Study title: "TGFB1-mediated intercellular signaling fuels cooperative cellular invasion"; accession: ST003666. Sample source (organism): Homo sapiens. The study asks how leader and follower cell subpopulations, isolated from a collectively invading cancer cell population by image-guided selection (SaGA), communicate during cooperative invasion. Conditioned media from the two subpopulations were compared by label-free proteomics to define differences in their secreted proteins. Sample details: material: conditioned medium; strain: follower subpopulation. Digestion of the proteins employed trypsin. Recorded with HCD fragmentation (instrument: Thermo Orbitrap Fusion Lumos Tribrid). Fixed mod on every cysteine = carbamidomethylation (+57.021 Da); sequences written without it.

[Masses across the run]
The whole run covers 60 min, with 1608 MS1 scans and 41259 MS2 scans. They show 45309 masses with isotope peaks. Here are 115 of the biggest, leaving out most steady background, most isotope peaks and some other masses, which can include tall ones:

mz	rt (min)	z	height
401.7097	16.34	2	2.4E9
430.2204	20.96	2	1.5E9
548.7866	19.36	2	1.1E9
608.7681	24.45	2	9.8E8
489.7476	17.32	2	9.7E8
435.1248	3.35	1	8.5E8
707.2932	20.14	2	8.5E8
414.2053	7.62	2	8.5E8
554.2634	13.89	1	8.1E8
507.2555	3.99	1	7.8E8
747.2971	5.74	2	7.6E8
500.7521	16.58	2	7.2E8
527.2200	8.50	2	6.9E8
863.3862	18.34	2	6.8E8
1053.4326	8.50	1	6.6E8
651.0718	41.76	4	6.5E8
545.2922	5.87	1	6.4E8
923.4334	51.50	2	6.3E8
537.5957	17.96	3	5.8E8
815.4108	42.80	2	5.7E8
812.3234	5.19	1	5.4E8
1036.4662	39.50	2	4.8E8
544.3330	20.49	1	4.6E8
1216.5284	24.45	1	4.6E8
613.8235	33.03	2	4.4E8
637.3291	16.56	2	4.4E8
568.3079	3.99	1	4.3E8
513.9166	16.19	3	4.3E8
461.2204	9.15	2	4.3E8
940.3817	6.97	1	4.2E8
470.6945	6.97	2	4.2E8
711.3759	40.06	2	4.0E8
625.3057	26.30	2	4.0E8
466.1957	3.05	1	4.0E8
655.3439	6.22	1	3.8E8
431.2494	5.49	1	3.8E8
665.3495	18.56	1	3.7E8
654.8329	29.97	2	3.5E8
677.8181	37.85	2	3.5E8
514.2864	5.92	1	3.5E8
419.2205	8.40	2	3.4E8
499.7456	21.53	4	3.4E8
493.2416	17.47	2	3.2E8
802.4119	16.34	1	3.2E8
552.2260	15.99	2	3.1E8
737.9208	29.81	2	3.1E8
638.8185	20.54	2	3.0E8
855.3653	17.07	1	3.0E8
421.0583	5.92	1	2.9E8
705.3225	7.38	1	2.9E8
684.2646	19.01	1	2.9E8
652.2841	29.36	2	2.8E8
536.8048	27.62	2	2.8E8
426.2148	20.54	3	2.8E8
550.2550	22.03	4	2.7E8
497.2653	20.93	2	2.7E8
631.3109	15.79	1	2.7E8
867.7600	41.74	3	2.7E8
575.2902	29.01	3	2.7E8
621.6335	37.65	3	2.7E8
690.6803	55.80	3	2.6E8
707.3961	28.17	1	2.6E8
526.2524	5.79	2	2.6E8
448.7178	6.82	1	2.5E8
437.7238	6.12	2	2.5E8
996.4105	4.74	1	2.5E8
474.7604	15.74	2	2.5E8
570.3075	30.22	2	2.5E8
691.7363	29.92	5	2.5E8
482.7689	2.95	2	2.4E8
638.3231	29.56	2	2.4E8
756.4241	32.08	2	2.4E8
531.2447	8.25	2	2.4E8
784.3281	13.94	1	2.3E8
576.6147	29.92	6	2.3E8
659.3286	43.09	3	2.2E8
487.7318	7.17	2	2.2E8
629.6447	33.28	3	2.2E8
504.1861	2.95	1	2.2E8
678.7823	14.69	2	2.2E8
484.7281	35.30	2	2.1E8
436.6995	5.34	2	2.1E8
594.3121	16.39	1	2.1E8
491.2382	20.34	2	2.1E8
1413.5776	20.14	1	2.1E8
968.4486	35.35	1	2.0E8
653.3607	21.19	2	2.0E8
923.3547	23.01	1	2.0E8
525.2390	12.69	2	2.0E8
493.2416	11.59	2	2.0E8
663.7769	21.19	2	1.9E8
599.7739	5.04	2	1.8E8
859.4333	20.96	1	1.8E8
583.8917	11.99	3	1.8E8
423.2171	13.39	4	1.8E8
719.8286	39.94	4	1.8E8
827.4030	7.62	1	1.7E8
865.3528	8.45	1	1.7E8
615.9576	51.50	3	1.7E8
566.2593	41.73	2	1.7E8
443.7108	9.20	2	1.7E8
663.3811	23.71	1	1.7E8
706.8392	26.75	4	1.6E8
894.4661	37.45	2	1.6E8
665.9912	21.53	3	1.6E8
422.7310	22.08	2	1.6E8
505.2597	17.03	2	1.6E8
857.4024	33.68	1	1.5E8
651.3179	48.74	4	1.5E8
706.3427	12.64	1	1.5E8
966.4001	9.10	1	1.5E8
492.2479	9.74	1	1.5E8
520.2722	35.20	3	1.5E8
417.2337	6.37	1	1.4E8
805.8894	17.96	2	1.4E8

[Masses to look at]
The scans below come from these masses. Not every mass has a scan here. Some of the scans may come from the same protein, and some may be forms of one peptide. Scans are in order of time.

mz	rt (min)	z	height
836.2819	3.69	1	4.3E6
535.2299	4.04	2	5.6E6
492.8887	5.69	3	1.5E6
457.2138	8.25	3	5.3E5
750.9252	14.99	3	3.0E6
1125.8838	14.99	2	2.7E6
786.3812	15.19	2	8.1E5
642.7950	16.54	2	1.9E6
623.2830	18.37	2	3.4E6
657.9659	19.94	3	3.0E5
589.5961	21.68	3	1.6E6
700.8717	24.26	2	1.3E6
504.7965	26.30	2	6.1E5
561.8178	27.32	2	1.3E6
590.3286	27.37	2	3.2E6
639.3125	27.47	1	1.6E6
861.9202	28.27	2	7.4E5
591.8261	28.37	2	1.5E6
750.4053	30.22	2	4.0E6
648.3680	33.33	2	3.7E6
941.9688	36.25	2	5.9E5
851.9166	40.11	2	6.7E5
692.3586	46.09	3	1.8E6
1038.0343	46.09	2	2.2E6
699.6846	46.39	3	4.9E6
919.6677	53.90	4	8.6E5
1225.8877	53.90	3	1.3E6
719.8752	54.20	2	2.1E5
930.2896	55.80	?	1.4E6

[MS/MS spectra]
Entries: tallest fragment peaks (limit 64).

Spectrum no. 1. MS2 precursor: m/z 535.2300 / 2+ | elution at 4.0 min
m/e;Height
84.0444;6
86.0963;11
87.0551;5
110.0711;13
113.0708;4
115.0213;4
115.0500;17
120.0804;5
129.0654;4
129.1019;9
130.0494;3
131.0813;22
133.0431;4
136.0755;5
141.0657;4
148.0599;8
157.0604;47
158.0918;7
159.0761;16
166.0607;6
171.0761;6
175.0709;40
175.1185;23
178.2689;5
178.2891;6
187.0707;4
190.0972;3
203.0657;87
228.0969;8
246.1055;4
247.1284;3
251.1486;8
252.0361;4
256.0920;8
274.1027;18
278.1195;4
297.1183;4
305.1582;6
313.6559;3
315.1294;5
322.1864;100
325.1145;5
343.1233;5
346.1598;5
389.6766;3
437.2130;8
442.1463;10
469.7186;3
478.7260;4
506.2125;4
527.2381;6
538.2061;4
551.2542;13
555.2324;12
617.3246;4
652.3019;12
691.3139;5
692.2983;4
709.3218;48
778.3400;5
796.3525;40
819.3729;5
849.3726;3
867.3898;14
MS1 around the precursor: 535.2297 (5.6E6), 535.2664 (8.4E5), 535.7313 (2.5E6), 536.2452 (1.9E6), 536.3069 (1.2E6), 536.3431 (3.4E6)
Annotated peaks: 175.1185 y1; 322.1864 y2; 437.2130 y3; 551.2542 y4; 652.3019 y5; 709.3218 y6; 796.3525 y7; 867.3898 y8; 203.0657 b2; 274.1027 b3; 158.0918 y1-NH3; 305.1582 y2-NH3; 691.3139 y6-H2O; 692.2983 y6-NH3; 346.1598 y6-H2O++; 778.3400 y7-H2O; 389.6766 y7-H2O++; 256.0920 b3-H2O; 343.1233 b4-H2O; 175.0709 a2; 246.1055 a3; 131.0813 internal AS-CO; 141.0657 internal AS-H2O; 159.0761 internal AS; 187.0707 internal DA; 87.0551 Imm-N; 120.0804 Imm-F
Possible peptides:
1) SDASGTNDFR	0.99
From: Peroxidasin homolog (PXDN, Q92626)

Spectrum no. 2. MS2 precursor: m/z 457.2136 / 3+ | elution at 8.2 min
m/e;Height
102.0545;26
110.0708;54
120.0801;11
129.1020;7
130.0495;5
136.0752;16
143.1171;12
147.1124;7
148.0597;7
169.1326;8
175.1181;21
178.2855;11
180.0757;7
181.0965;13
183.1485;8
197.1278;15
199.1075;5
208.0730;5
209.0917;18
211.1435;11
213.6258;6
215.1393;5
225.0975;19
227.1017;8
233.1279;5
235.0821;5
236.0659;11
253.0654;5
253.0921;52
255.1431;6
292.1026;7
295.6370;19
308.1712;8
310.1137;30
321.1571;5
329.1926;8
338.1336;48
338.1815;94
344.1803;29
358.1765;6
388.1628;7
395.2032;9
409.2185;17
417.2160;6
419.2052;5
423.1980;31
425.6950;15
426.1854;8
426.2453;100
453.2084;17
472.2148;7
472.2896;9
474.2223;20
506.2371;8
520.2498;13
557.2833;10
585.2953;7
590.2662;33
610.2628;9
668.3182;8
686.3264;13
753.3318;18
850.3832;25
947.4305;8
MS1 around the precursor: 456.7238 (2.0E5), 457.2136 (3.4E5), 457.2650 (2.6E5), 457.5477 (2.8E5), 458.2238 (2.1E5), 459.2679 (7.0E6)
Annotated peaks: 175.1181 y1; 338.1815 y2; 453.2084 y3; 590.2662 y4; 295.6370 y4++; 753.3318 y5; 850.3832 y6; 425.6950 y6++; 947.4305 y7; 474.2223 y7++; 253.0921 b2; 310.1137 b3; 423.1980 b4; 520.2498 b5; 321.1571 y2-NH3; 235.0821 b2-H2O; 292.1026 b3-H2O; 225.0975 a2; 395.2032 a4; 183.1485 internal IP-CO; 211.1435 internal IP; 308.1712 internal HGI; 358.1765 internal PPY; 610.2628 internal PPYHD; 110.0708 Imm-H; 136.0752 Imm-Y
Possible peptides:
1) DHGIPPYHDYR	0.99
From: Peroxidasin homolog (PXDN, Q92626)
Probable second peptide in the scan: EPEMPGPR (2+), giving 227.1017 b2; 329.1926 y3; 426.2453 y4; 557.2833 y5; 686.3264 y6

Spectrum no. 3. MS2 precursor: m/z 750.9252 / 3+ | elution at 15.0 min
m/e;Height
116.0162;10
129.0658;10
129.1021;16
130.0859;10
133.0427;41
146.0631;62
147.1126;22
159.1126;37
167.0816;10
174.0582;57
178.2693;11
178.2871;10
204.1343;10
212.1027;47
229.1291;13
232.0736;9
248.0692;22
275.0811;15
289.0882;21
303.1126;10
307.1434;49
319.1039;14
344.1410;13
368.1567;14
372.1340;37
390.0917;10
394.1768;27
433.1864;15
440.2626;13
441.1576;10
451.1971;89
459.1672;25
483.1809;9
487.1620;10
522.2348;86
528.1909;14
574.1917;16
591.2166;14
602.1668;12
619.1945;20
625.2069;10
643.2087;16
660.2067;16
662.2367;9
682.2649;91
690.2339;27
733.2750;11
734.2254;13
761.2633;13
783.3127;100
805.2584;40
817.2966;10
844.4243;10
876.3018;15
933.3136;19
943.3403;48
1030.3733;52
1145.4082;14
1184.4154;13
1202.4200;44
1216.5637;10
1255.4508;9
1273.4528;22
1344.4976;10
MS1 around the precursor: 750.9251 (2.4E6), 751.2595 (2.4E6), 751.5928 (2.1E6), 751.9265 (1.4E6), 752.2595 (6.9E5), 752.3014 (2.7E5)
Annotated peaks: 147.1126 y1; 307.1434 y2; 394.1768 y3; 451.1971 y4; 522.2348 y5; 682.2649 y6; 783.3127 y7; 943.3403 y8; 1030.3733 y9; 1145.4082 y10; 1202.4200 y11; 1273.4528 y12; 1344.4976 y13; 876.3018 y16++; 933.3136 y17++; 174.0582 b1; 289.0882 b2; 660.2067 b5; 129.1021 y1-H2O; 130.0859 y1-NH3; 433.1864 y4-H2O; 1184.4154 y11-H2O; 1255.4508 y12-H2O; 146.0631 a1; 129.0658 internal AG; 212.1027 internal PN; 232.0736 internal CA; 248.0692 internal CS; 275.0811 internal NC; 303.1126 internal CAA; 372.1340 internal PNC; 459.1672 internal PNCS; 487.1620 internal DPNC; 619.1945 internal PNCSC; 690.2339 internal PNCSCA; 133.0427 Imm-C(cam)
Possible peptides:
1) (+42.01)-MDPNCSCAAGDSCTCAGSCK	0.99
From: Metallothionein-2 (MT2A, P02795)

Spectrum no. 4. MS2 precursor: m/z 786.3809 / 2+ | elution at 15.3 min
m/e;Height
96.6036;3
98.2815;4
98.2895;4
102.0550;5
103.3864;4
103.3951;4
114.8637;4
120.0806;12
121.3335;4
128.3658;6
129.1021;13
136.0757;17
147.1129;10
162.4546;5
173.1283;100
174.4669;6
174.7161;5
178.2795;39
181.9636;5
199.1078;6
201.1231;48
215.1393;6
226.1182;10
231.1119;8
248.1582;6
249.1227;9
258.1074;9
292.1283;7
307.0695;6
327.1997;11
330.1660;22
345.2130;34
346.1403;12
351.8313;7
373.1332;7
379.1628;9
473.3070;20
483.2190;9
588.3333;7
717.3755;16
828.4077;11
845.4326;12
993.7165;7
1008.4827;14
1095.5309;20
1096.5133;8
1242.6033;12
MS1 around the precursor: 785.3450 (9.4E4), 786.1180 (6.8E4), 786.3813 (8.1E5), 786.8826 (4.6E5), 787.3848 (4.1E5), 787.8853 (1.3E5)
Annotated peaks: 147.1129 y1; 248.1582 y2; 345.2130 y3; 473.3070 y4; 588.3333 y5; 717.3755 y6; 845.4326 y7; 1095.5309 y9; 1242.6033 y10; 201.1231 b2; 330.1660 b3; 129.1021 y1-H2O; 327.1997 y3-H2O; 828.4077 y7-NH3; 173.1283 a2; 199.1078 internal PT; 258.1074 internal QE; 292.1283 internal YQ; 373.1332 internal QED; 379.1628 internal SYQ; 102.0550 Imm-E; 120.0806 Imm-F; 136.0757 Imm-Y
Possible peptides:
1) SLEFSYQEDKPTK	0.99
From: Peroxidasin homolog (PXDN, Q92626)

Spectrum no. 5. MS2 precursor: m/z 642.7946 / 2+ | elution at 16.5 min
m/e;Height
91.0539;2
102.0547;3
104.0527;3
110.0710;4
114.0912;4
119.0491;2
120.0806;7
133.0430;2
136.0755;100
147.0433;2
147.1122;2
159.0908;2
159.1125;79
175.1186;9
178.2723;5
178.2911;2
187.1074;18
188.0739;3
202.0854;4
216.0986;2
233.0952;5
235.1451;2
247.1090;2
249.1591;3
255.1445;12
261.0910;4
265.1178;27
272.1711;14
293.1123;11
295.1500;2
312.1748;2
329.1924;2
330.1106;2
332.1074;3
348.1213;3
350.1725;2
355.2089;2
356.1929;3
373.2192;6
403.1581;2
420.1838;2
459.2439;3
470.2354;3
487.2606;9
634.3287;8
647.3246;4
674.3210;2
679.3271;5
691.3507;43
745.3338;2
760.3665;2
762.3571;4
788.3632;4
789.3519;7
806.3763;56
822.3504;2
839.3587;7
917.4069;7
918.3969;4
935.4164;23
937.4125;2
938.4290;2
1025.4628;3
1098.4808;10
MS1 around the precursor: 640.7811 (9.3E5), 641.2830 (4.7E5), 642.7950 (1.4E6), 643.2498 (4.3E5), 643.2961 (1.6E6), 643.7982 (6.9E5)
Annotated peaks: 175.1186 y1; 272.1711 y2; 373.2192 y3; 487.2606 y4; 634.3287 y5; 691.3507 y6; 806.3763 y7; 935.4164 y8; 1098.4808 y9; 187.1074 b2; 350.1725 b3; 255.1445 y2-NH3; 355.2089 y3-H2O; 356.1929 y3-NH3; 470.2354 y4-NH3; 674.3210 y6-NH3; 788.3632 y7-H2O; 789.3519 y7-NH3; 917.4069 y8-H2O; 918.3969 y8-NH3; 159.1125 a2; 216.0986 internal NT; 265.1178 internal YE-CO; 293.1123 internal YE; 420.1838 internal GFNT; 102.0547 Imm-E; 120.0806 Imm-F; 136.0755 Imm-Y
Possible peptides:
1) SVYEN(+0.98)GFNTPR	0.99
From: Peroxidasin homolog (PXDN, Q92626)

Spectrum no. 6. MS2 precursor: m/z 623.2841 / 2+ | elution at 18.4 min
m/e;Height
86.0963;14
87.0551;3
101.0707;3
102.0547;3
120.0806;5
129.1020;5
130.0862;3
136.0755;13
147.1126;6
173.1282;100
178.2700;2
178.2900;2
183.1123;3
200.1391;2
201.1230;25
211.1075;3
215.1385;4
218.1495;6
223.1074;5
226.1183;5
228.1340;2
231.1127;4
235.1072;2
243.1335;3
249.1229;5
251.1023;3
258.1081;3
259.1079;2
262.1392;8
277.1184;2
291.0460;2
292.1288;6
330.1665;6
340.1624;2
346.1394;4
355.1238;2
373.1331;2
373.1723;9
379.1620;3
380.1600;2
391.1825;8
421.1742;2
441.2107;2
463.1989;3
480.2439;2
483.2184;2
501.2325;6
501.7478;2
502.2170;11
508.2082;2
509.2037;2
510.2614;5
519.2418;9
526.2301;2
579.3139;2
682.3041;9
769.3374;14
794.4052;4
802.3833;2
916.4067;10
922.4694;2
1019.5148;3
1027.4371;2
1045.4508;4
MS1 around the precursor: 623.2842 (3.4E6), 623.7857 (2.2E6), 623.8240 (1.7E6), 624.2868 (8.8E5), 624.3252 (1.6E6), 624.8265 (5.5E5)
Against scan 4, the neutral mass is about 326.19 Da lighter. Recurring here: scan 4's b2, b3 and y1. Shifted by that mass: that scan's y5 to 262.1392 (y2 here), y6 to 391.1825 (y3 here), y7 to 519.2418 (y4 here), y9 to 769.3374 (y6 here), y10 to 916.4067 (y7 here).
Annotated peaks: 147.1126 y1; 262.1392 y2; 391.1825 y3; 519.2418 y4; 682.3041 y5; 769.3374 y6; 916.4067 y7; 1045.4508 y8; 201.1230 b2; 330.1665 b3; 129.1020 y1-H2O; 130.0862 y1-NH3; 373.1723 y3-H2O; 501.2325 y4-H2O; 502.2170 y4-NH3; 1027.4371 y8-H2O; 183.1123 b2-H2O; 173.1282 a2; 215.1385 internal LE-CO; 223.1074 internal SY-CO; 235.1072 internal FS; 243.1335 internal LE; 249.1229 internal EF-CO; 251.1023 internal SY; 258.1081 internal QE; 259.1079 internal EF-H2O; 277.1184 internal EF; 292.1288 internal YQ; 355.1238 internal QED-H2O; 373.1331 internal QED; 379.1620 internal SYQ; 421.1742 internal YQE; 508.2082 internal SYQE; 526.2301 internal FSYQ; 86.0963 Imm-L/I; 101.0707 Imm-Q; 102.0547 Imm-E; 120.0806 Imm-F; 136.0755 Imm-Y
Possible peptides:
1) SLEFSYQEDK	0.99
From: Peroxidasin homolog (PXDN, Q92626)

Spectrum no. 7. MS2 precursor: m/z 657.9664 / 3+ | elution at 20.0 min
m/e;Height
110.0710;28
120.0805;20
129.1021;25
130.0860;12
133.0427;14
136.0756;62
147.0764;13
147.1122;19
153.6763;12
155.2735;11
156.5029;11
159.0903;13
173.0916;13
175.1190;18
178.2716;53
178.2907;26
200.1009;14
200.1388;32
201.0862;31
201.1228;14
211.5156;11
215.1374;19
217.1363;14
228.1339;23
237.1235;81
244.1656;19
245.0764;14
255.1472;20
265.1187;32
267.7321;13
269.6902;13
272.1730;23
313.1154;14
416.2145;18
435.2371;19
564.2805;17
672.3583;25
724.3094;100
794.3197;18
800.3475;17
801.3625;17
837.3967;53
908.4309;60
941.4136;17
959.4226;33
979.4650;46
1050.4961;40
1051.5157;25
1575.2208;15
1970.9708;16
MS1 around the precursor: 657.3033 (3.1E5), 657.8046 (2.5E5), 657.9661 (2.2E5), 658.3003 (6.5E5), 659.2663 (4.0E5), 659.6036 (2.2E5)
Annotated peaks: 175.1190 y1; 272.1730 y2; 435.2371 y3; 564.2805 y4; 724.3094 y5; 837.3967 y6; 908.4309 y7; 979.4650 y8; 1050.4961 y9; 265.1187 b2; 794.3197 b8; 255.1472 y2-NH3; 237.1235 a2; 173.0916 internal AE-CO; 201.0862 internal AE; 133.0427 Imm-C(cam); 136.0756 Imm-Y
Possible peptides:
1) TYAESGNAQAAAICEYPR	0.99
From: Peroxidasin homolog (PXDN, Q92626)

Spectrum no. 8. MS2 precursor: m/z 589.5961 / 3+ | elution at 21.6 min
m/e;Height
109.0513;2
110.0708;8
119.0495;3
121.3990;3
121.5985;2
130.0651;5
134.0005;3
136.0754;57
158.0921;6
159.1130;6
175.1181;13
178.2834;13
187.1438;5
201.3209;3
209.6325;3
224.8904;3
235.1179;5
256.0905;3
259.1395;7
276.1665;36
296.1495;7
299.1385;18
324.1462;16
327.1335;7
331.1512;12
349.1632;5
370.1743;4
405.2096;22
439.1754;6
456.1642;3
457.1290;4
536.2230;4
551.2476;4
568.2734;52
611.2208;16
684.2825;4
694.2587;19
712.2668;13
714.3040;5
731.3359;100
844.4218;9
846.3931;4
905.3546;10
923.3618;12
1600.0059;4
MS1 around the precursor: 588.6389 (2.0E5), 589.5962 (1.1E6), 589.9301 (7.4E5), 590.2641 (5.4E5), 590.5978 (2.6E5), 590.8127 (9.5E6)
Annotated peaks: 175.1181 y1; 276.1665 y2; 405.2096 y3; 568.2734 y4; 731.3359 y5; 844.4218 y6; 349.1632 b3; 923.3618 b8; 158.0921 y1-NH3; 259.1395 y2-NH3; 551.2476 y4-NH3; 714.3040 y5-NH3; 331.1512 b3-H2O; 905.3546 b8-H2O; 235.1179 internal PH; 296.1495 internal HW-CO; 299.1385 internal YY-CO; 324.1462 internal HW; 327.1335 internal YY; 439.1754 internal HWD; 536.2230 internal PHWD; 110.0708 Imm-H; 136.0754 Imm-Y
Possible peptides:
1) NPHWDGDTIYYETR	0.99
From: Peroxidasin homolog (PXDN, Q92626)

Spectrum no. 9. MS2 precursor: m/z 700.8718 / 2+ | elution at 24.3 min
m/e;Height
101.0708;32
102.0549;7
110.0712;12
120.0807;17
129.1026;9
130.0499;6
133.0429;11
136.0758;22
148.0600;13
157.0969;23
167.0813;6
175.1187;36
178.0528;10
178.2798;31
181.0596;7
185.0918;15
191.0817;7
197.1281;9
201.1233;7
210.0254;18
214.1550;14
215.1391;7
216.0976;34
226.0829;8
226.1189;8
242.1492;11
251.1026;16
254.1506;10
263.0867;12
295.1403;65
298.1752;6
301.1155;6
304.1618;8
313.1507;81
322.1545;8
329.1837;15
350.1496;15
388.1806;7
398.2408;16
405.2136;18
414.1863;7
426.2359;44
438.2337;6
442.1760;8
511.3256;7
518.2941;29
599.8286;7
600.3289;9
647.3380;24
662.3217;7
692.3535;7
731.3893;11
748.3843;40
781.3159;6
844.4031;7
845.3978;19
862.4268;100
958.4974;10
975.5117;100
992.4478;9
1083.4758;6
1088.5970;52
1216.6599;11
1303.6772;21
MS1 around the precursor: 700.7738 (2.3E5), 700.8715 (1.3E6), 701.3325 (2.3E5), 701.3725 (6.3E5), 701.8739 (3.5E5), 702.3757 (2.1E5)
Annotated peaks: 175.1187 y1; 304.1618 y2; 405.2136 y3; 518.2941 y4; 647.3380 y5; 748.3843 y6; 862.4268 y7; 975.5117 y8; 1088.5970 y9; 1216.6599 y10; 1303.6772 y11; 185.0918 b2; 313.1507 b3; 426.2359 b4; 388.1806 y3-NH3; 845.3978 y7-NH3; 599.8286 y10-H2O++; 167.0813 b2-H2O; 295.1403 b3-H2O; 157.0969 a2; 398.2408 a4; 692.3535 prec-NH3++; 197.1281 internal LT-H2O; 214.1550 internal QL-CO; 215.1391 internal LT; 216.0976 internal SQ; 242.1492 internal QL; 329.1837 internal SQL; 101.0708 Imm-Q; 102.0549 Imm-E; 600.3289 y10-H2O++ isotope
Possible peptides:
1) PSQLLNTELTER	0.99
From: Peroxidasin homolog (PXDN, Q92626)

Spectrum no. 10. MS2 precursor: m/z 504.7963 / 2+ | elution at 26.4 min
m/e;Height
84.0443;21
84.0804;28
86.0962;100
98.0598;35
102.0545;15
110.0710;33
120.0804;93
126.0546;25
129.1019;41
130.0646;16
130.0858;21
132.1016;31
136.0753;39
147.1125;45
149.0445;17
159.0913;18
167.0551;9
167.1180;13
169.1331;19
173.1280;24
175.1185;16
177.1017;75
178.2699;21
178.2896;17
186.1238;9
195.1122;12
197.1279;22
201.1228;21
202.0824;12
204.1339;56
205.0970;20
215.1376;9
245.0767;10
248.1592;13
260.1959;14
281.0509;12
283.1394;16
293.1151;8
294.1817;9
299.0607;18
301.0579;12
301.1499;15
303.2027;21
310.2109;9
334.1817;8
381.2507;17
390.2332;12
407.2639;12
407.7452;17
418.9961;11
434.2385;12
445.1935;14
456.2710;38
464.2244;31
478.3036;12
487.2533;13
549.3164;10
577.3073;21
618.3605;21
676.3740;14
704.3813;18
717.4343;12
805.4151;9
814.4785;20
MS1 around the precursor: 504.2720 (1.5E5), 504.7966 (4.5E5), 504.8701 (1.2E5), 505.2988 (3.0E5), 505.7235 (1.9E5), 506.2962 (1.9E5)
Annotated peaks: 147.1125 y1; 248.1592 y2; 434.2385 y3; 618.3605 y5; 717.4343 y6; 814.4785 y7; 407.7452 y7++; 456.2710 y8++; 195.1122 b2; 129.1019 y1-H2O; 130.0858 y1-NH3; 177.1017 b2-H2O; 167.1180 a2; 294.1817 internal PPV; 310.2109 internal PVI; 381.2507 internal PVIA; 407.2639 internal PPVI; 478.3036 internal PPVIA; 84.0804 Imm-K-NH3; 86.0962 Imm-L/I; 159.0913 Imm-W
Possible peptides:
1) PPPVIAWTK	0.99
From: Peroxidasin homolog (PXDN, Q92626)

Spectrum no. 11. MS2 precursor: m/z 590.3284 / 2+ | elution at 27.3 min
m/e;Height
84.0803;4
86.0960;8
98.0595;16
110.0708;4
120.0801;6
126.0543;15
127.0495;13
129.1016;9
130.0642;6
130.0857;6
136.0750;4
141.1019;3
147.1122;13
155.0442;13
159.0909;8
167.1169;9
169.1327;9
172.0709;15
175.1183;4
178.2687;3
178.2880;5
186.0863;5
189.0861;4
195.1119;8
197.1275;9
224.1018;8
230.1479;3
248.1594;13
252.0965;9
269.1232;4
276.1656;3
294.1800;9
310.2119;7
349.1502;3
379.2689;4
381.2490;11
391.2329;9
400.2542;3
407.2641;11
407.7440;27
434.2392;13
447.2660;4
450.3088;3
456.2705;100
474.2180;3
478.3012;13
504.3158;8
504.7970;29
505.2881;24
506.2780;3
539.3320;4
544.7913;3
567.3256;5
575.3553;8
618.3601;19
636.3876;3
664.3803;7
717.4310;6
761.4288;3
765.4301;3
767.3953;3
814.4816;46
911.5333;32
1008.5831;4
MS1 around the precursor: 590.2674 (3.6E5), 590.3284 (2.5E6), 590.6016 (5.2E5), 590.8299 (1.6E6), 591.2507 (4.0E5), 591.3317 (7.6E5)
Relative to scan 10, the neutral mass is about 171.06 Da heavier. Recurring here: that scan's y1, y2, y3, y5, y6, y7, y7++ and y8++.
Annotated peaks: 147.1122 y1; 248.1594 y2; 434.2392 y3; 618.3601 y5; 717.4310 y6; 814.4816 y7; 407.7440 y7++; 911.5333 y8; 456.2705 y8++; 1008.5831 y9; 504.7970 y9++; 172.0709 b2; 269.1232 b3; 129.1016 y1-H2O; 130.0857 y1-NH3; 230.1479 y2-H2O; 447.2660 y8-H2O++; 155.0442 b2-NH3; 252.0965 b3-NH3; 349.1502 b4-NH3; 167.1169 internal PP-CO; 169.1327 internal PV-CO; 195.1119 internal PP; 197.1275 internal PV; 294.1800 internal PPV; 310.2119 internal PVI; 381.2490 internal PVIA; 391.2329 internal PPPV; 407.2641 internal PPVI; 478.3012 internal PPVIA; 504.3158 internal PPPVI; 567.3256 internal PVIAW; 575.3553 internal PPPVIA; 664.3803 internal PPVIAW; 84.0803 Imm-K-NH3; 86.0960 Imm-L/I; 159.0909 Imm-W
Possible peptides:
1) GNPPPVIAWTK	0.99
From: Peroxidasin homolog (PXDN, Q92626)

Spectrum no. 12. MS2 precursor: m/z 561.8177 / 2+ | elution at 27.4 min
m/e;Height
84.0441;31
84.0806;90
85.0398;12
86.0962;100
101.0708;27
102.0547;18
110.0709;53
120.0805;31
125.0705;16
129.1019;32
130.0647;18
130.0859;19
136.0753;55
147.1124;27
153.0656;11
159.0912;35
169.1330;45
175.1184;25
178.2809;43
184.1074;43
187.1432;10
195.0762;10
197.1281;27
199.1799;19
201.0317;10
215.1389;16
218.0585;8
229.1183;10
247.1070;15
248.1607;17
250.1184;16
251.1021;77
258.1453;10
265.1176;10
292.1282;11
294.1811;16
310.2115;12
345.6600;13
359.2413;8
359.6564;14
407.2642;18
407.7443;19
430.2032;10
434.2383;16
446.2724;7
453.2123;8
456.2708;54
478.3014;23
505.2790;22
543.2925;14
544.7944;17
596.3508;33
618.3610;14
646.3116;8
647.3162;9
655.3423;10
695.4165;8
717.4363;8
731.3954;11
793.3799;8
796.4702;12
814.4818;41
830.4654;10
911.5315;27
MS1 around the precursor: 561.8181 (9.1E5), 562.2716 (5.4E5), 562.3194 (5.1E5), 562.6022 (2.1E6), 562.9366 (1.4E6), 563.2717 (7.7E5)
Relative to scan 11, this peptide measures about 57.02 Da lighter. Recurring here: that scan's y1, y2, y3, y6, y7, y7++, y8 and y8++.
Annotated peaks: 147.1124 y1; 248.1607 y2; 434.2383 y3; 717.4363 y6; 814.4818 y7; 407.7443 y7++; 911.5315 y8; 456.2708 y8++; 505.2790 b5; 618.3610 b6; 129.1019 y1-H2O; 130.0859 y1-NH3; 796.4702 y7-H2O; 195.0762 b2-NH3; 292.1282 b3-NH3; 184.1074 a2; 294.1811 internal PPV; 310.2115 internal PVI; 407.2642 internal PPVI; 478.3014 internal PPVIA; 84.0806 Imm-K-NH3; 86.0962 Imm-L/I; 159.0912 Imm-W
Possible peptides:
1) NPPPVIAWTK	0.99
From: Peroxidasin homolog (PXDN, Q92626)

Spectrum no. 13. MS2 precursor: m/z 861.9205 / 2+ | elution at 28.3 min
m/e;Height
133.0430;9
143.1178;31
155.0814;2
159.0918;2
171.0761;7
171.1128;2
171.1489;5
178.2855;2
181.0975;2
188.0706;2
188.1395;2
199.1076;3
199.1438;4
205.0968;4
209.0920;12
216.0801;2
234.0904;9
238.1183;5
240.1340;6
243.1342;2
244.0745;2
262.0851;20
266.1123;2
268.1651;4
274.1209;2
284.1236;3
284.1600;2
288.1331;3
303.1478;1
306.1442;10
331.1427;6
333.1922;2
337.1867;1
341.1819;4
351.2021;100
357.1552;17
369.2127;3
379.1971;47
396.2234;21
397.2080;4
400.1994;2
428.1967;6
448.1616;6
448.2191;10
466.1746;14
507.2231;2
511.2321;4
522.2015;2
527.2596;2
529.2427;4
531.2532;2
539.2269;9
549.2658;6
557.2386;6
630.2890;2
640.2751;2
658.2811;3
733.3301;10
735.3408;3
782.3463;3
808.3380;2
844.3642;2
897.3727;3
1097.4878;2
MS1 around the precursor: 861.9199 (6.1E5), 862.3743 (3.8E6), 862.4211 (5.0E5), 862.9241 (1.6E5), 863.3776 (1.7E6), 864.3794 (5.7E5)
Annotated peaks: 507.2231 y4; 782.3463 y6; 897.3727 y7; 1097.4878 y9; 199.1438 b2; 171.1489 a2; 133.0430 Imm-C(cam)
Possible peptides:
1) VVIEGQTVDFQCEAK	0.90
From: Peroxidasin homolog (PXDN, Q92626)

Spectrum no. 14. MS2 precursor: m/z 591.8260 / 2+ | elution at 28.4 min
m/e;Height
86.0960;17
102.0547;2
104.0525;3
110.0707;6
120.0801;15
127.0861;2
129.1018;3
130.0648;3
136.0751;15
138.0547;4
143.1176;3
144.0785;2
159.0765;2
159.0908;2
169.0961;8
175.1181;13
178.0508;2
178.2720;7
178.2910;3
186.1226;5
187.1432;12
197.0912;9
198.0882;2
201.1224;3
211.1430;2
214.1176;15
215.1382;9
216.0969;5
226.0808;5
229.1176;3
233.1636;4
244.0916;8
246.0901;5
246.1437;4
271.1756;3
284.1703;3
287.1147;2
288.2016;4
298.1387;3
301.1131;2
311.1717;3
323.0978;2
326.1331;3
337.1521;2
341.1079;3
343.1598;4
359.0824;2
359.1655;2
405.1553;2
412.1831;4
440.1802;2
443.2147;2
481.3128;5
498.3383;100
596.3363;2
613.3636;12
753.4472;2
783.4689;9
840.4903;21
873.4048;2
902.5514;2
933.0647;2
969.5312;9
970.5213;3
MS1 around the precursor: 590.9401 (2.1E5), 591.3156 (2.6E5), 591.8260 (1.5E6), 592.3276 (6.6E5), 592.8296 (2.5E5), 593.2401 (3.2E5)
Annotated peaks: 175.1181 y1; 288.2016 y2; 498.3383 y4; 613.3636 y5; 783.4689 y7; 840.4903 y8; 969.5312 y9; 214.1176 b2; 343.1598 b3; 271.1756 y2-NH3; 481.3128 y4-NH3; 596.3363 y5-NH3; 197.0912 b2-NH3; 326.1331 b3-NH3; 440.1802 b5-NH3; 186.1226 a2; 201.1224 internal ID-CO; 211.1430 internal PL; 216.0969 internal NE-CO; 226.0808 internal NE-H2O; 229.1176 internal ID; 244.0916 internal NE; 301.1131 internal NEG; 86.0960 Imm-L/I; 102.0547 Imm-E
Possible peptides:
1) VNEGGIDPLLR	0.99
From: Peroxidasin homolog (PXDN, Q92626)

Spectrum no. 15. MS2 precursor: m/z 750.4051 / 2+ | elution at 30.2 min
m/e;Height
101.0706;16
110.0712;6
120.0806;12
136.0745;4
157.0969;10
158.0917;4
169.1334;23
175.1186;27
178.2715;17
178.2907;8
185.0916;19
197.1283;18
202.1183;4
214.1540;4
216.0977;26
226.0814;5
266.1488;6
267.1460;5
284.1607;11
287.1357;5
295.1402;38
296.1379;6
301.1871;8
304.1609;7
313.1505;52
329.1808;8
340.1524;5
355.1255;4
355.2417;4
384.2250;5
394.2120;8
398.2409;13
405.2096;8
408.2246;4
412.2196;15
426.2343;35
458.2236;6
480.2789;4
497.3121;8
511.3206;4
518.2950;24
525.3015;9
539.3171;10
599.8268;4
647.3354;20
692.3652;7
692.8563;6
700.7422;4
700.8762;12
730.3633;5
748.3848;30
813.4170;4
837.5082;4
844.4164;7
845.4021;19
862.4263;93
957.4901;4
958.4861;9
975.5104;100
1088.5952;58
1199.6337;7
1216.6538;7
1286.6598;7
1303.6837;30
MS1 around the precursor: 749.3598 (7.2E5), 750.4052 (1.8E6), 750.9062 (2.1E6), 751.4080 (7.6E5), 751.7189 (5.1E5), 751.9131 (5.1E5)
Compared with scan 9, this peptide measures about 99.07 Da heavier. Shared peaks include scan 9's y4, y5, y6, y7, y8, y9, y10 and y11. Shifted by that mass: that scan's b2 to 284.1607 (b3 here), b3 to 412.2196 (b4 here), b4 to 525.3015 (b5 here).
Annotated peaks: 175.1186 y1; 304.1609 y2; 405.2096 y3; 518.2950 y4; 647.3354 y5; 748.3848 y6; 862.4263 y7; 975.5104 y8; 1088.5952 y9; 1216.6538 y10; 1303.6837 y11; 700.8762 y12++; 197.1283 b2; 284.1607 b3; 412.2196 b4; 525.3015 b5; 158.0917 y1-NH3; 287.1357 y2-NH3; 844.4164 y7-H2O; 845.4021 y7-NH3; 958.4861 y8-NH3; 1199.6337 y10-NH3; 599.8268 y10-H2O++; 1286.6598 y11-NH3; 692.3652 y12-NH3++; 266.1488 b3-H2O; 394.2120 b4-H2O; 169.1334 a2; 384.2250 a4; 497.3121 a5; 157.0969 internal PS-CO; 185.0916 internal PS; 216.0977 internal SQ; 295.1402 internal PSQ-H2O; 313.1505 internal PSQ; 329.1808 internal SQL; 426.2343 internal PSQL; 458.2236 internal LNTE; 539.3171 internal PSQLL; 101.0706 Imm-Q
Possible peptides:
1) VPSQLLNTELTER	0.99
From: Peroxidasin homolog (PXDN, Q92626)

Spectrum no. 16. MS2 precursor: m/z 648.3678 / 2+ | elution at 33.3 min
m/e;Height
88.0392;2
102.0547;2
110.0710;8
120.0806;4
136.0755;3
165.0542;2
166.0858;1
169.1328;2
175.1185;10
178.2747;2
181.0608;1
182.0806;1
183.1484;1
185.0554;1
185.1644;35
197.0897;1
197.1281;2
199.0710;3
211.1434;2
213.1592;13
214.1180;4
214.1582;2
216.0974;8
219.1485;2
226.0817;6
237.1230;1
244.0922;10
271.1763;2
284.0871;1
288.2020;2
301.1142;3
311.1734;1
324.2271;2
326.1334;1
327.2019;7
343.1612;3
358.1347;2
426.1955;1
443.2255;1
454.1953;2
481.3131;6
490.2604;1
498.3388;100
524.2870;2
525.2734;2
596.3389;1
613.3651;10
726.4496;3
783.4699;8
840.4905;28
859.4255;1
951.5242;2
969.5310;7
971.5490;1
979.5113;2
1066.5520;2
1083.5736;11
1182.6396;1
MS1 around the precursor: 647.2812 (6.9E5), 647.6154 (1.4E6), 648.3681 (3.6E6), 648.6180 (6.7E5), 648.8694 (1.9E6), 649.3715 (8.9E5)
Compared with scan 14, this peptide measures about 113.08 Da heavier. The peaks in common include scan 14's y1, y2, y4, y5, y7, y8 and y9. Shifted by that mass: that scan's b2 to 327.2019 (b3 here).
Annotated peaks: 175.1185 y1; 288.2020 y2; 498.3388 y4; 613.3651 y5; 726.4496 y6; 783.4699 y7; 840.4905 y8; 969.5310 y9; 1083.5736 y10; 1182.6396 y11; 213.1592 b2; 327.2019 b3; 271.1763 y2-NH3; 481.3131 y4-NH3; 596.3389 y5-NH3; 951.5242 y9-H2O; 1066.5520 y10-NH3; 185.1644 a2; 183.1484 internal PL-CO; 211.1434 internal PL; 214.1180 internal VN; 216.0974 internal NE-CO; 226.0817 internal NE-H2O; 244.0922 internal NE; 301.1142 internal NEG; 324.2271 internal PLL; 343.1612 internal VNE; 358.1347 internal NEGG; 88.0392 Imm-D; 102.0547 Imm-E
Possible peptides:
1) IVNEGGIDPLLR	0.99
From: Peroxidasin homolog (PXDN, Q92626)

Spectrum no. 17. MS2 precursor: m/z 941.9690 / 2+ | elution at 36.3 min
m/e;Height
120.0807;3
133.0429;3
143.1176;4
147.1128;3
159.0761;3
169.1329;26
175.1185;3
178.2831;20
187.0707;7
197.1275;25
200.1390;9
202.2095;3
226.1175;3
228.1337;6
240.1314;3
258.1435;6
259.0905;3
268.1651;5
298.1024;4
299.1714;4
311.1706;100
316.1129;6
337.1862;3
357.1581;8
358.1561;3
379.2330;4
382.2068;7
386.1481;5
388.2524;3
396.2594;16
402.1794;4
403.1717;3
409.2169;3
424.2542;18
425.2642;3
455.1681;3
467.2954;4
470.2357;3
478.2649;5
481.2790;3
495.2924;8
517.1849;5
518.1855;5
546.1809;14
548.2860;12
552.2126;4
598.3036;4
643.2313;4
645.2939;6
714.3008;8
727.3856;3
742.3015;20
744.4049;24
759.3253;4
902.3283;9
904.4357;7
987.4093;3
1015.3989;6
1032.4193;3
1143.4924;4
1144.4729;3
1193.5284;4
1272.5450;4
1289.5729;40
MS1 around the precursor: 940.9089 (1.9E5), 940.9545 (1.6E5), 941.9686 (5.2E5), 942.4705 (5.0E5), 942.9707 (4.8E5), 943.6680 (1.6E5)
Annotated peaks: 147.1128 y1; 388.2524 y3; 548.2860 y4; 744.4049 y6; 904.4357 y7; 1289.5729 y11; 645.2939 y11++; 268.1651 b3; 481.2790 b5; 258.1435 y2-NH3; 727.3856 y6-NH3; 1272.5450 y11-NH3; 143.1176 a2; 226.1175 internal PGA; 311.1706 internal PVN; 357.1581 internal CPV; 382.2068 internal NIPG; 386.1481 internal PGAC; 402.1794 internal CLQ; 424.2542 internal PVNI; 517.1849 internal CCPV; 546.1809 internal PGACC; 598.3036 internal PVCLQ; 643.2313 internal PGACCP; 133.0429 Imm-C(cam)
Possible peptides:
1) AVPVNIPGACCPVCLQK	0.99
From: Peroxidasin homolog (PXDN, Q92626)

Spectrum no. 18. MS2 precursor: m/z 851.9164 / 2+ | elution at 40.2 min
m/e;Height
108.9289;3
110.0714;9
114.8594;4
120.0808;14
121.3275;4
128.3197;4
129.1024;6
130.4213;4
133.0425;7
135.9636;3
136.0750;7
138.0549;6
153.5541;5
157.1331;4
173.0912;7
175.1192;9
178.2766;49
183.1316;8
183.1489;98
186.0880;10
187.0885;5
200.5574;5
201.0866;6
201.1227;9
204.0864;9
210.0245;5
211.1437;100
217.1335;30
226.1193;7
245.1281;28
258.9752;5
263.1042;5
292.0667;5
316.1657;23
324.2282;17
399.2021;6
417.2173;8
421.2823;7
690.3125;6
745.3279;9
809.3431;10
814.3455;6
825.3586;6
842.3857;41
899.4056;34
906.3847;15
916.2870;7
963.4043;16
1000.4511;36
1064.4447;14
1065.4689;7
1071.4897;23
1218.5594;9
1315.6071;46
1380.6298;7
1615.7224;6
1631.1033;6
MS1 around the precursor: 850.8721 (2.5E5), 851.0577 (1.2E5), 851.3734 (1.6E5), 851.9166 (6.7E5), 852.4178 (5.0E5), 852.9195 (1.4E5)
Annotated peaks: 175.1192 y1; 906.3847 y7; 963.4043 y8; 1064.4447 y9; 690.3125 y12++; 211.1437 b2; 324.2282 b3; 421.2823 b4; 745.3279 y6-CH4SO; 842.3857 y7-CH4SO; 899.4056 y8-CH4SO; 1000.4511 y9-CH4SO; 1071.4897 y10-CH4SO; 1218.5594 y11-CH4SO; 1315.6071 y12-CH4SO; 183.1489 a2; 316.1657 internal PFA; 417.2173 internal PFAT; 120.0808 Imm-F; 133.0425 Imm-C(cam)
Possible peptides:
1) PLLPFATGPPTECM(+15.99)R	0.90
From: Peroxidasin homolog (PXDN, Q92626)

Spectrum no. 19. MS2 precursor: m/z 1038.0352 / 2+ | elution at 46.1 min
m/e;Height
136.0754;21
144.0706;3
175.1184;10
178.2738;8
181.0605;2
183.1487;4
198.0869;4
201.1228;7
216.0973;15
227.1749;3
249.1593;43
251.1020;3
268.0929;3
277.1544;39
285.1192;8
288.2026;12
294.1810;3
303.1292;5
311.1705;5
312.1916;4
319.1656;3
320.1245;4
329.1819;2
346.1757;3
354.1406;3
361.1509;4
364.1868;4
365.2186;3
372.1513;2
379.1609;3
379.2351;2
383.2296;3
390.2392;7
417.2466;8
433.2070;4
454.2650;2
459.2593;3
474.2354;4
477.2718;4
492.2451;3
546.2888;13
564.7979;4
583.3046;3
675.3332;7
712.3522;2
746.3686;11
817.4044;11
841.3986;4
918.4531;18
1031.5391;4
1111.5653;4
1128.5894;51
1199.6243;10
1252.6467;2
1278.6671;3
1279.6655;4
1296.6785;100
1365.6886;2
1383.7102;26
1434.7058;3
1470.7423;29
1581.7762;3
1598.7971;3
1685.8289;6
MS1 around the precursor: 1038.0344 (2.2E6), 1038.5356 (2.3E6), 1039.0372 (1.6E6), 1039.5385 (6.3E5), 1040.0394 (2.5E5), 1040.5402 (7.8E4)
Annotated peaks: 175.1184 y1; 288.2026 y2; 417.2466 y3; 546.2888 y4; 675.3332 y5; 746.3686 y6; 817.4044 y7; 918.4531 y8; 1031.5391 y9; 1128.5894 y10; 564.7979 y10++; 1199.6243 y11; 1296.6785 y12; 1383.7102 y13; 1470.7423 y14; 1598.7971 y15; 1685.8289 y16; 277.1544 b2; 390.2392 b3; 477.2718 b4; 1111.5653 y10-NH3; 1278.6671 y12-H2O; 1365.6886 y13-H2O; 1581.7762 y15-NH3; 459.2593 b4-H2O; 249.1593 a2; 198.0869 internal SQ-H2O; 201.1228 internal LS; 216.0973 internal SQ; 227.1749 internal LL; 285.1192 internal SQS-H2O; 294.1810 internal PLT-H2O; 303.1292 internal SQS; 311.1705 internal LSQ-H2O; 312.1916 internal PLT; 329.1819 internal LSQ; 379.2351 internal PAPL; 383.2296 internal APLT; 454.2650 internal PLTAA; 583.3046 internal PLTAAE; 136.0754 Imm-Y; 1279.6655 y12-H2O isotope
Possible peptides:
1) YLLSQSSPAPLTAAEEELR	0.99
From: Twinfilin-1 (TWF1, Q12792)

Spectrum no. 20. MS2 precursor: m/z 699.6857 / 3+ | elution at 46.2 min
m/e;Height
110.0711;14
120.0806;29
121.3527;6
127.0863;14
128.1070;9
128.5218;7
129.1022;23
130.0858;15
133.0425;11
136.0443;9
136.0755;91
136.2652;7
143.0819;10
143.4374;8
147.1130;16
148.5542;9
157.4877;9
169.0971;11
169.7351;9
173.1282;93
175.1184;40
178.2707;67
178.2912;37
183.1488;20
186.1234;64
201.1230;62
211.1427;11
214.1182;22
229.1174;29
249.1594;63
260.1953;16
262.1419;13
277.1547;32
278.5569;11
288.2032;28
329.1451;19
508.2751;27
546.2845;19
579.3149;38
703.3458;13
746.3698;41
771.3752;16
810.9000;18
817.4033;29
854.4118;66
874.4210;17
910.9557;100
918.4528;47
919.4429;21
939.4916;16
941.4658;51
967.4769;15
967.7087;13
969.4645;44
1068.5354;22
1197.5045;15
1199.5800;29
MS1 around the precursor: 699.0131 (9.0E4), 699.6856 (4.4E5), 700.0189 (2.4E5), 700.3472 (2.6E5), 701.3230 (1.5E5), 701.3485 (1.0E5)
Annotated peaks: no ion series assigned
Possible peptides: unidentified

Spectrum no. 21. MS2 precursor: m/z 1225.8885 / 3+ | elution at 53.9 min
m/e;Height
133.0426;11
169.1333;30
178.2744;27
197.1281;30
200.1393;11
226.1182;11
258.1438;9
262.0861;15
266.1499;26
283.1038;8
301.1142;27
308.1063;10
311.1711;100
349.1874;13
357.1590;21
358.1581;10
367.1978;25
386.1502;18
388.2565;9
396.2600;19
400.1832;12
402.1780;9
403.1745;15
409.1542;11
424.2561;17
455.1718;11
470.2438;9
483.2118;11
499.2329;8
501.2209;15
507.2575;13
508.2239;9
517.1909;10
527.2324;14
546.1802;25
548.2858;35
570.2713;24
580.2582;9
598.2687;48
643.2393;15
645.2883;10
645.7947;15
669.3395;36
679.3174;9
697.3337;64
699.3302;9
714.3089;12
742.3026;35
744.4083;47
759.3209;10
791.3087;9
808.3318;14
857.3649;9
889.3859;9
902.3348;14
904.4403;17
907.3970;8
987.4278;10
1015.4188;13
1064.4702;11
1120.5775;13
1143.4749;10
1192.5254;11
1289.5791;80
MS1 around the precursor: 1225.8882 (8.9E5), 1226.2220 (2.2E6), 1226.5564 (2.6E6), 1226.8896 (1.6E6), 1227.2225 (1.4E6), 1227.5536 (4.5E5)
Compared with scan 17, the neutral mass is about 1792.72 Da heavier. Shared peaks include scan 17's y3, y4, y6, y7, y11 and y11++.
Annotated peaks: 388.2565 y3; 548.2858 y4; 744.4083 y6; 904.4403 y7; 1064.4702 y8; 1192.5254 y10; 1289.5791 y11; 645.2883 y11++; 301.1142 b3; 400.1832 b4; 808.3318 b7; 907.3970 b8; 258.1438 y2-NH3; 283.1038 b3-H2O; 791.3087 b7-NH3; 889.3859 b8-H2O; 226.1182 internal PGA; 266.1499 internal PPA; 311.1711 internal PVN; 357.1590 internal CPV; 367.1978 internal PPAT; 386.1502 internal PGAC; 402.1780 internal CLQ; 409.1542 internal TCF; 424.2561 internal PVNI; 470.2438 internal PVCL; 508.2239 internal VTCF; 517.1909 internal CCPV; 546.1802 internal PGACC; 598.2687 internal PPATCA; 133.0426 Imm-C(cam); 645.7947 y11++ isotope
Possible peptides:
1) DGQVTCFVEACPPATCAVPVNIPGACCPVCLQK	0.90
From: Peroxidasin homolog (PXDN, Q92626)

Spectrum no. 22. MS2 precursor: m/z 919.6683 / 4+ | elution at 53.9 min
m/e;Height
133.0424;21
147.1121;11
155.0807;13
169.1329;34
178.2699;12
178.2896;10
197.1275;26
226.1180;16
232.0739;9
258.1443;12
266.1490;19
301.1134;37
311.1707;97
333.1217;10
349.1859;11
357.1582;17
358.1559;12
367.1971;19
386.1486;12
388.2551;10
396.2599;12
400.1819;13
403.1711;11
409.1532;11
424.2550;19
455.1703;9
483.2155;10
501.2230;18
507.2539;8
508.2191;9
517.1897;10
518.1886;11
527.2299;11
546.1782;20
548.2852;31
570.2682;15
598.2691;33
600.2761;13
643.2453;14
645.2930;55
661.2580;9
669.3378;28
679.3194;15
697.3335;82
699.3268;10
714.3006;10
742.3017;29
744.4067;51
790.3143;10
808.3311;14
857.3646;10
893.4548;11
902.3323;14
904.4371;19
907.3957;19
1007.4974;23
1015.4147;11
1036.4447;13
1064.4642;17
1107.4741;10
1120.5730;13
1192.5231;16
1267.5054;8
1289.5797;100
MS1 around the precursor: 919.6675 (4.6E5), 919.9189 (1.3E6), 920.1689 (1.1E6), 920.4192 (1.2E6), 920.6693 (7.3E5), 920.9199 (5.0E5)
Same neutral mass as scan 21, at another charge and at about the same time. The peaks in common include that scan's y3, y4, y6, y7, y8, y10, y11 and y11++.
Annotated peaks: 147.1121 y1; 388.2551 y3; 548.2852 y4; 744.4067 y6; 904.4371 y7; 1064.4642 y8; 1192.5231 y10; 1289.5797 y11; 645.2930 y11++; 301.1134 b3; 400.1819 b4; 661.2580 b6; 808.3311 b7; 907.3957 b8; 1036.4447 b9; 1107.4741 b10; 1267.5054 b11; 258.1443 y2-NH3; 483.2155 b5-H2O; 643.2453 b6-H2O; 790.3143 b7-H2O; 226.1180 internal PGA; 266.1490 internal PPA; 311.1707 internal PVN; 333.1217 internal ATC; 357.1582 internal CPV; 367.1971 internal PPAT; 386.1486 internal PGAC; 409.1532 internal TCF; 424.2550 internal PVNI; 508.2191 internal VTCF; 517.1897 internal CCPV; 527.2299 internal PPATC; 546.1782 internal PGACC; 600.2761 internal PATCAV; 133.0424 Imm-C(cam)
Possible peptides:
1) DGQVTCFVEACPPATCAVPVNIPGACCPVCLQK	0.99
From: Peroxidasin homolog (PXDN, Q92626)

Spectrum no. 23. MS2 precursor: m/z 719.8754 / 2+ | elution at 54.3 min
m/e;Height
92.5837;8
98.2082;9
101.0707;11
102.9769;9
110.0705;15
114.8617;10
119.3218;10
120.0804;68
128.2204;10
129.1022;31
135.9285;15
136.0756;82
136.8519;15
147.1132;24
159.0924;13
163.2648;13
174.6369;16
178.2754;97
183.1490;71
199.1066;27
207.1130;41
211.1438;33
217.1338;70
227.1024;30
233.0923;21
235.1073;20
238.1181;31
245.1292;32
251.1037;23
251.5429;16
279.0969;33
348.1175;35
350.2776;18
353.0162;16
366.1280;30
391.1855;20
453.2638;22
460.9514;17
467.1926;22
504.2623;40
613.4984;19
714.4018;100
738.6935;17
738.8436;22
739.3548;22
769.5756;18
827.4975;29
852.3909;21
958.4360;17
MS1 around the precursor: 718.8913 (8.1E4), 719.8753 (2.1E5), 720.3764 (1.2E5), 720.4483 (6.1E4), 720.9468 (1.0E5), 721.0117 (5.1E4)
Annotated peaks: 147.1132 y1; 391.1855 y3; 504.2623 y4; 714.4018 y6; 827.4975 y7; 279.0969 b2; 366.1280 b3; 129.1022 y1-H2O; 348.1175 b3-H2O; 251.1037 a2; 120.0804 Imm-F; 136.0756 Imm-Y
Possible peptides:
1) YDSFVLPLLEDK	0.99
From: Twinfilin-1 (TWF1, Q12792)

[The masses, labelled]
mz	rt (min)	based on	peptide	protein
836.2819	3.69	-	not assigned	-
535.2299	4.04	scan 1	SDASGTNDFR	PXDN
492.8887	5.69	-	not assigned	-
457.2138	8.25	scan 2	DHGIPPYHDYR	PXDN
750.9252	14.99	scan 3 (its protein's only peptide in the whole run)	(+42.01)-MDPNCSCAAGDSCTCAGSCK	MT2A (rests on one peptide)
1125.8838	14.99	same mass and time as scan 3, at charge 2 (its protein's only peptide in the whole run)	(+42.01)-MDPNCSCAAGDSCTCAGSCK	MT2A (rests on one peptide)
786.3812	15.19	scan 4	SLEFSYQEDKPTK	PXDN
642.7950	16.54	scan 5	SVYEN(+0.98)GFNTPR	PXDN
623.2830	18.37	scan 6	SLEFSYQEDK	PXDN
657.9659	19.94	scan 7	TYAESGNAQAAAICEYPR	PXDN
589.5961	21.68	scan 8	NPHWDGDTIYYETR	PXDN
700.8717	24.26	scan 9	PSQLLNTELTER	PXDN
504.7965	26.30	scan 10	PPPVIAWTK	PXDN
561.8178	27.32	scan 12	NPPPVIAWTK	PXDN
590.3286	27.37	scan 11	GNPPPVIAWTK	PXDN
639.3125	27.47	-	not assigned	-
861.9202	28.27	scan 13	VVIEGQTVDFQCEAK	PXDN
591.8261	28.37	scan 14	VNEGGIDPLLR	PXDN
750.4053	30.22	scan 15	VPSQLLNTELTER	PXDN
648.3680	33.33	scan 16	IVNEGGIDPLLR	PXDN
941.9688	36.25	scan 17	AVPVNIPGACCPVCLQK	PXDN
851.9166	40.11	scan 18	PLLPFATGPPTECM(+15.99)R	PXDN
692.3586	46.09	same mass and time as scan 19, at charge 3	YLLSQSSPAPLTAAEEELR	TWF1
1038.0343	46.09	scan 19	YLLSQSSPAPLTAAEEELR	TWF1
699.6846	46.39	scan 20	not assigned	-
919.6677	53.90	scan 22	DGQVTCFVEACPPATCAVPVNIPGACCPVCLQK	PXDN
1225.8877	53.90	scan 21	DGQVTCFVEACPPATCAVPVNIPGACCPVCLQK	PXDN
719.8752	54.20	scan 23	YDSFVLPLLEDK	TWF1
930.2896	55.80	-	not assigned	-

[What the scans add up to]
- Scans 1, 2, 4, 5, 6, 7, 8, 9, 10, 11, 12, 13, 14, 15, 16, 17, 18, 21 and 22: 18 peptides of Peroxidasin homolog (PXDN, Q92626). These scans cover residues 209-226, 443-468, 769-779, 947-961, 1006-1019, 1108-1119, 1130-1142, 1164-1174, 1337-1349, 1377-1386 and 1441-1473 of its 1479 residues.
- Scans 19 and 23: 2 peptides of Twinfilin-1 (TWF1, Q12792). These scans cover residues 53-64 and 137-155 of its 350 residues.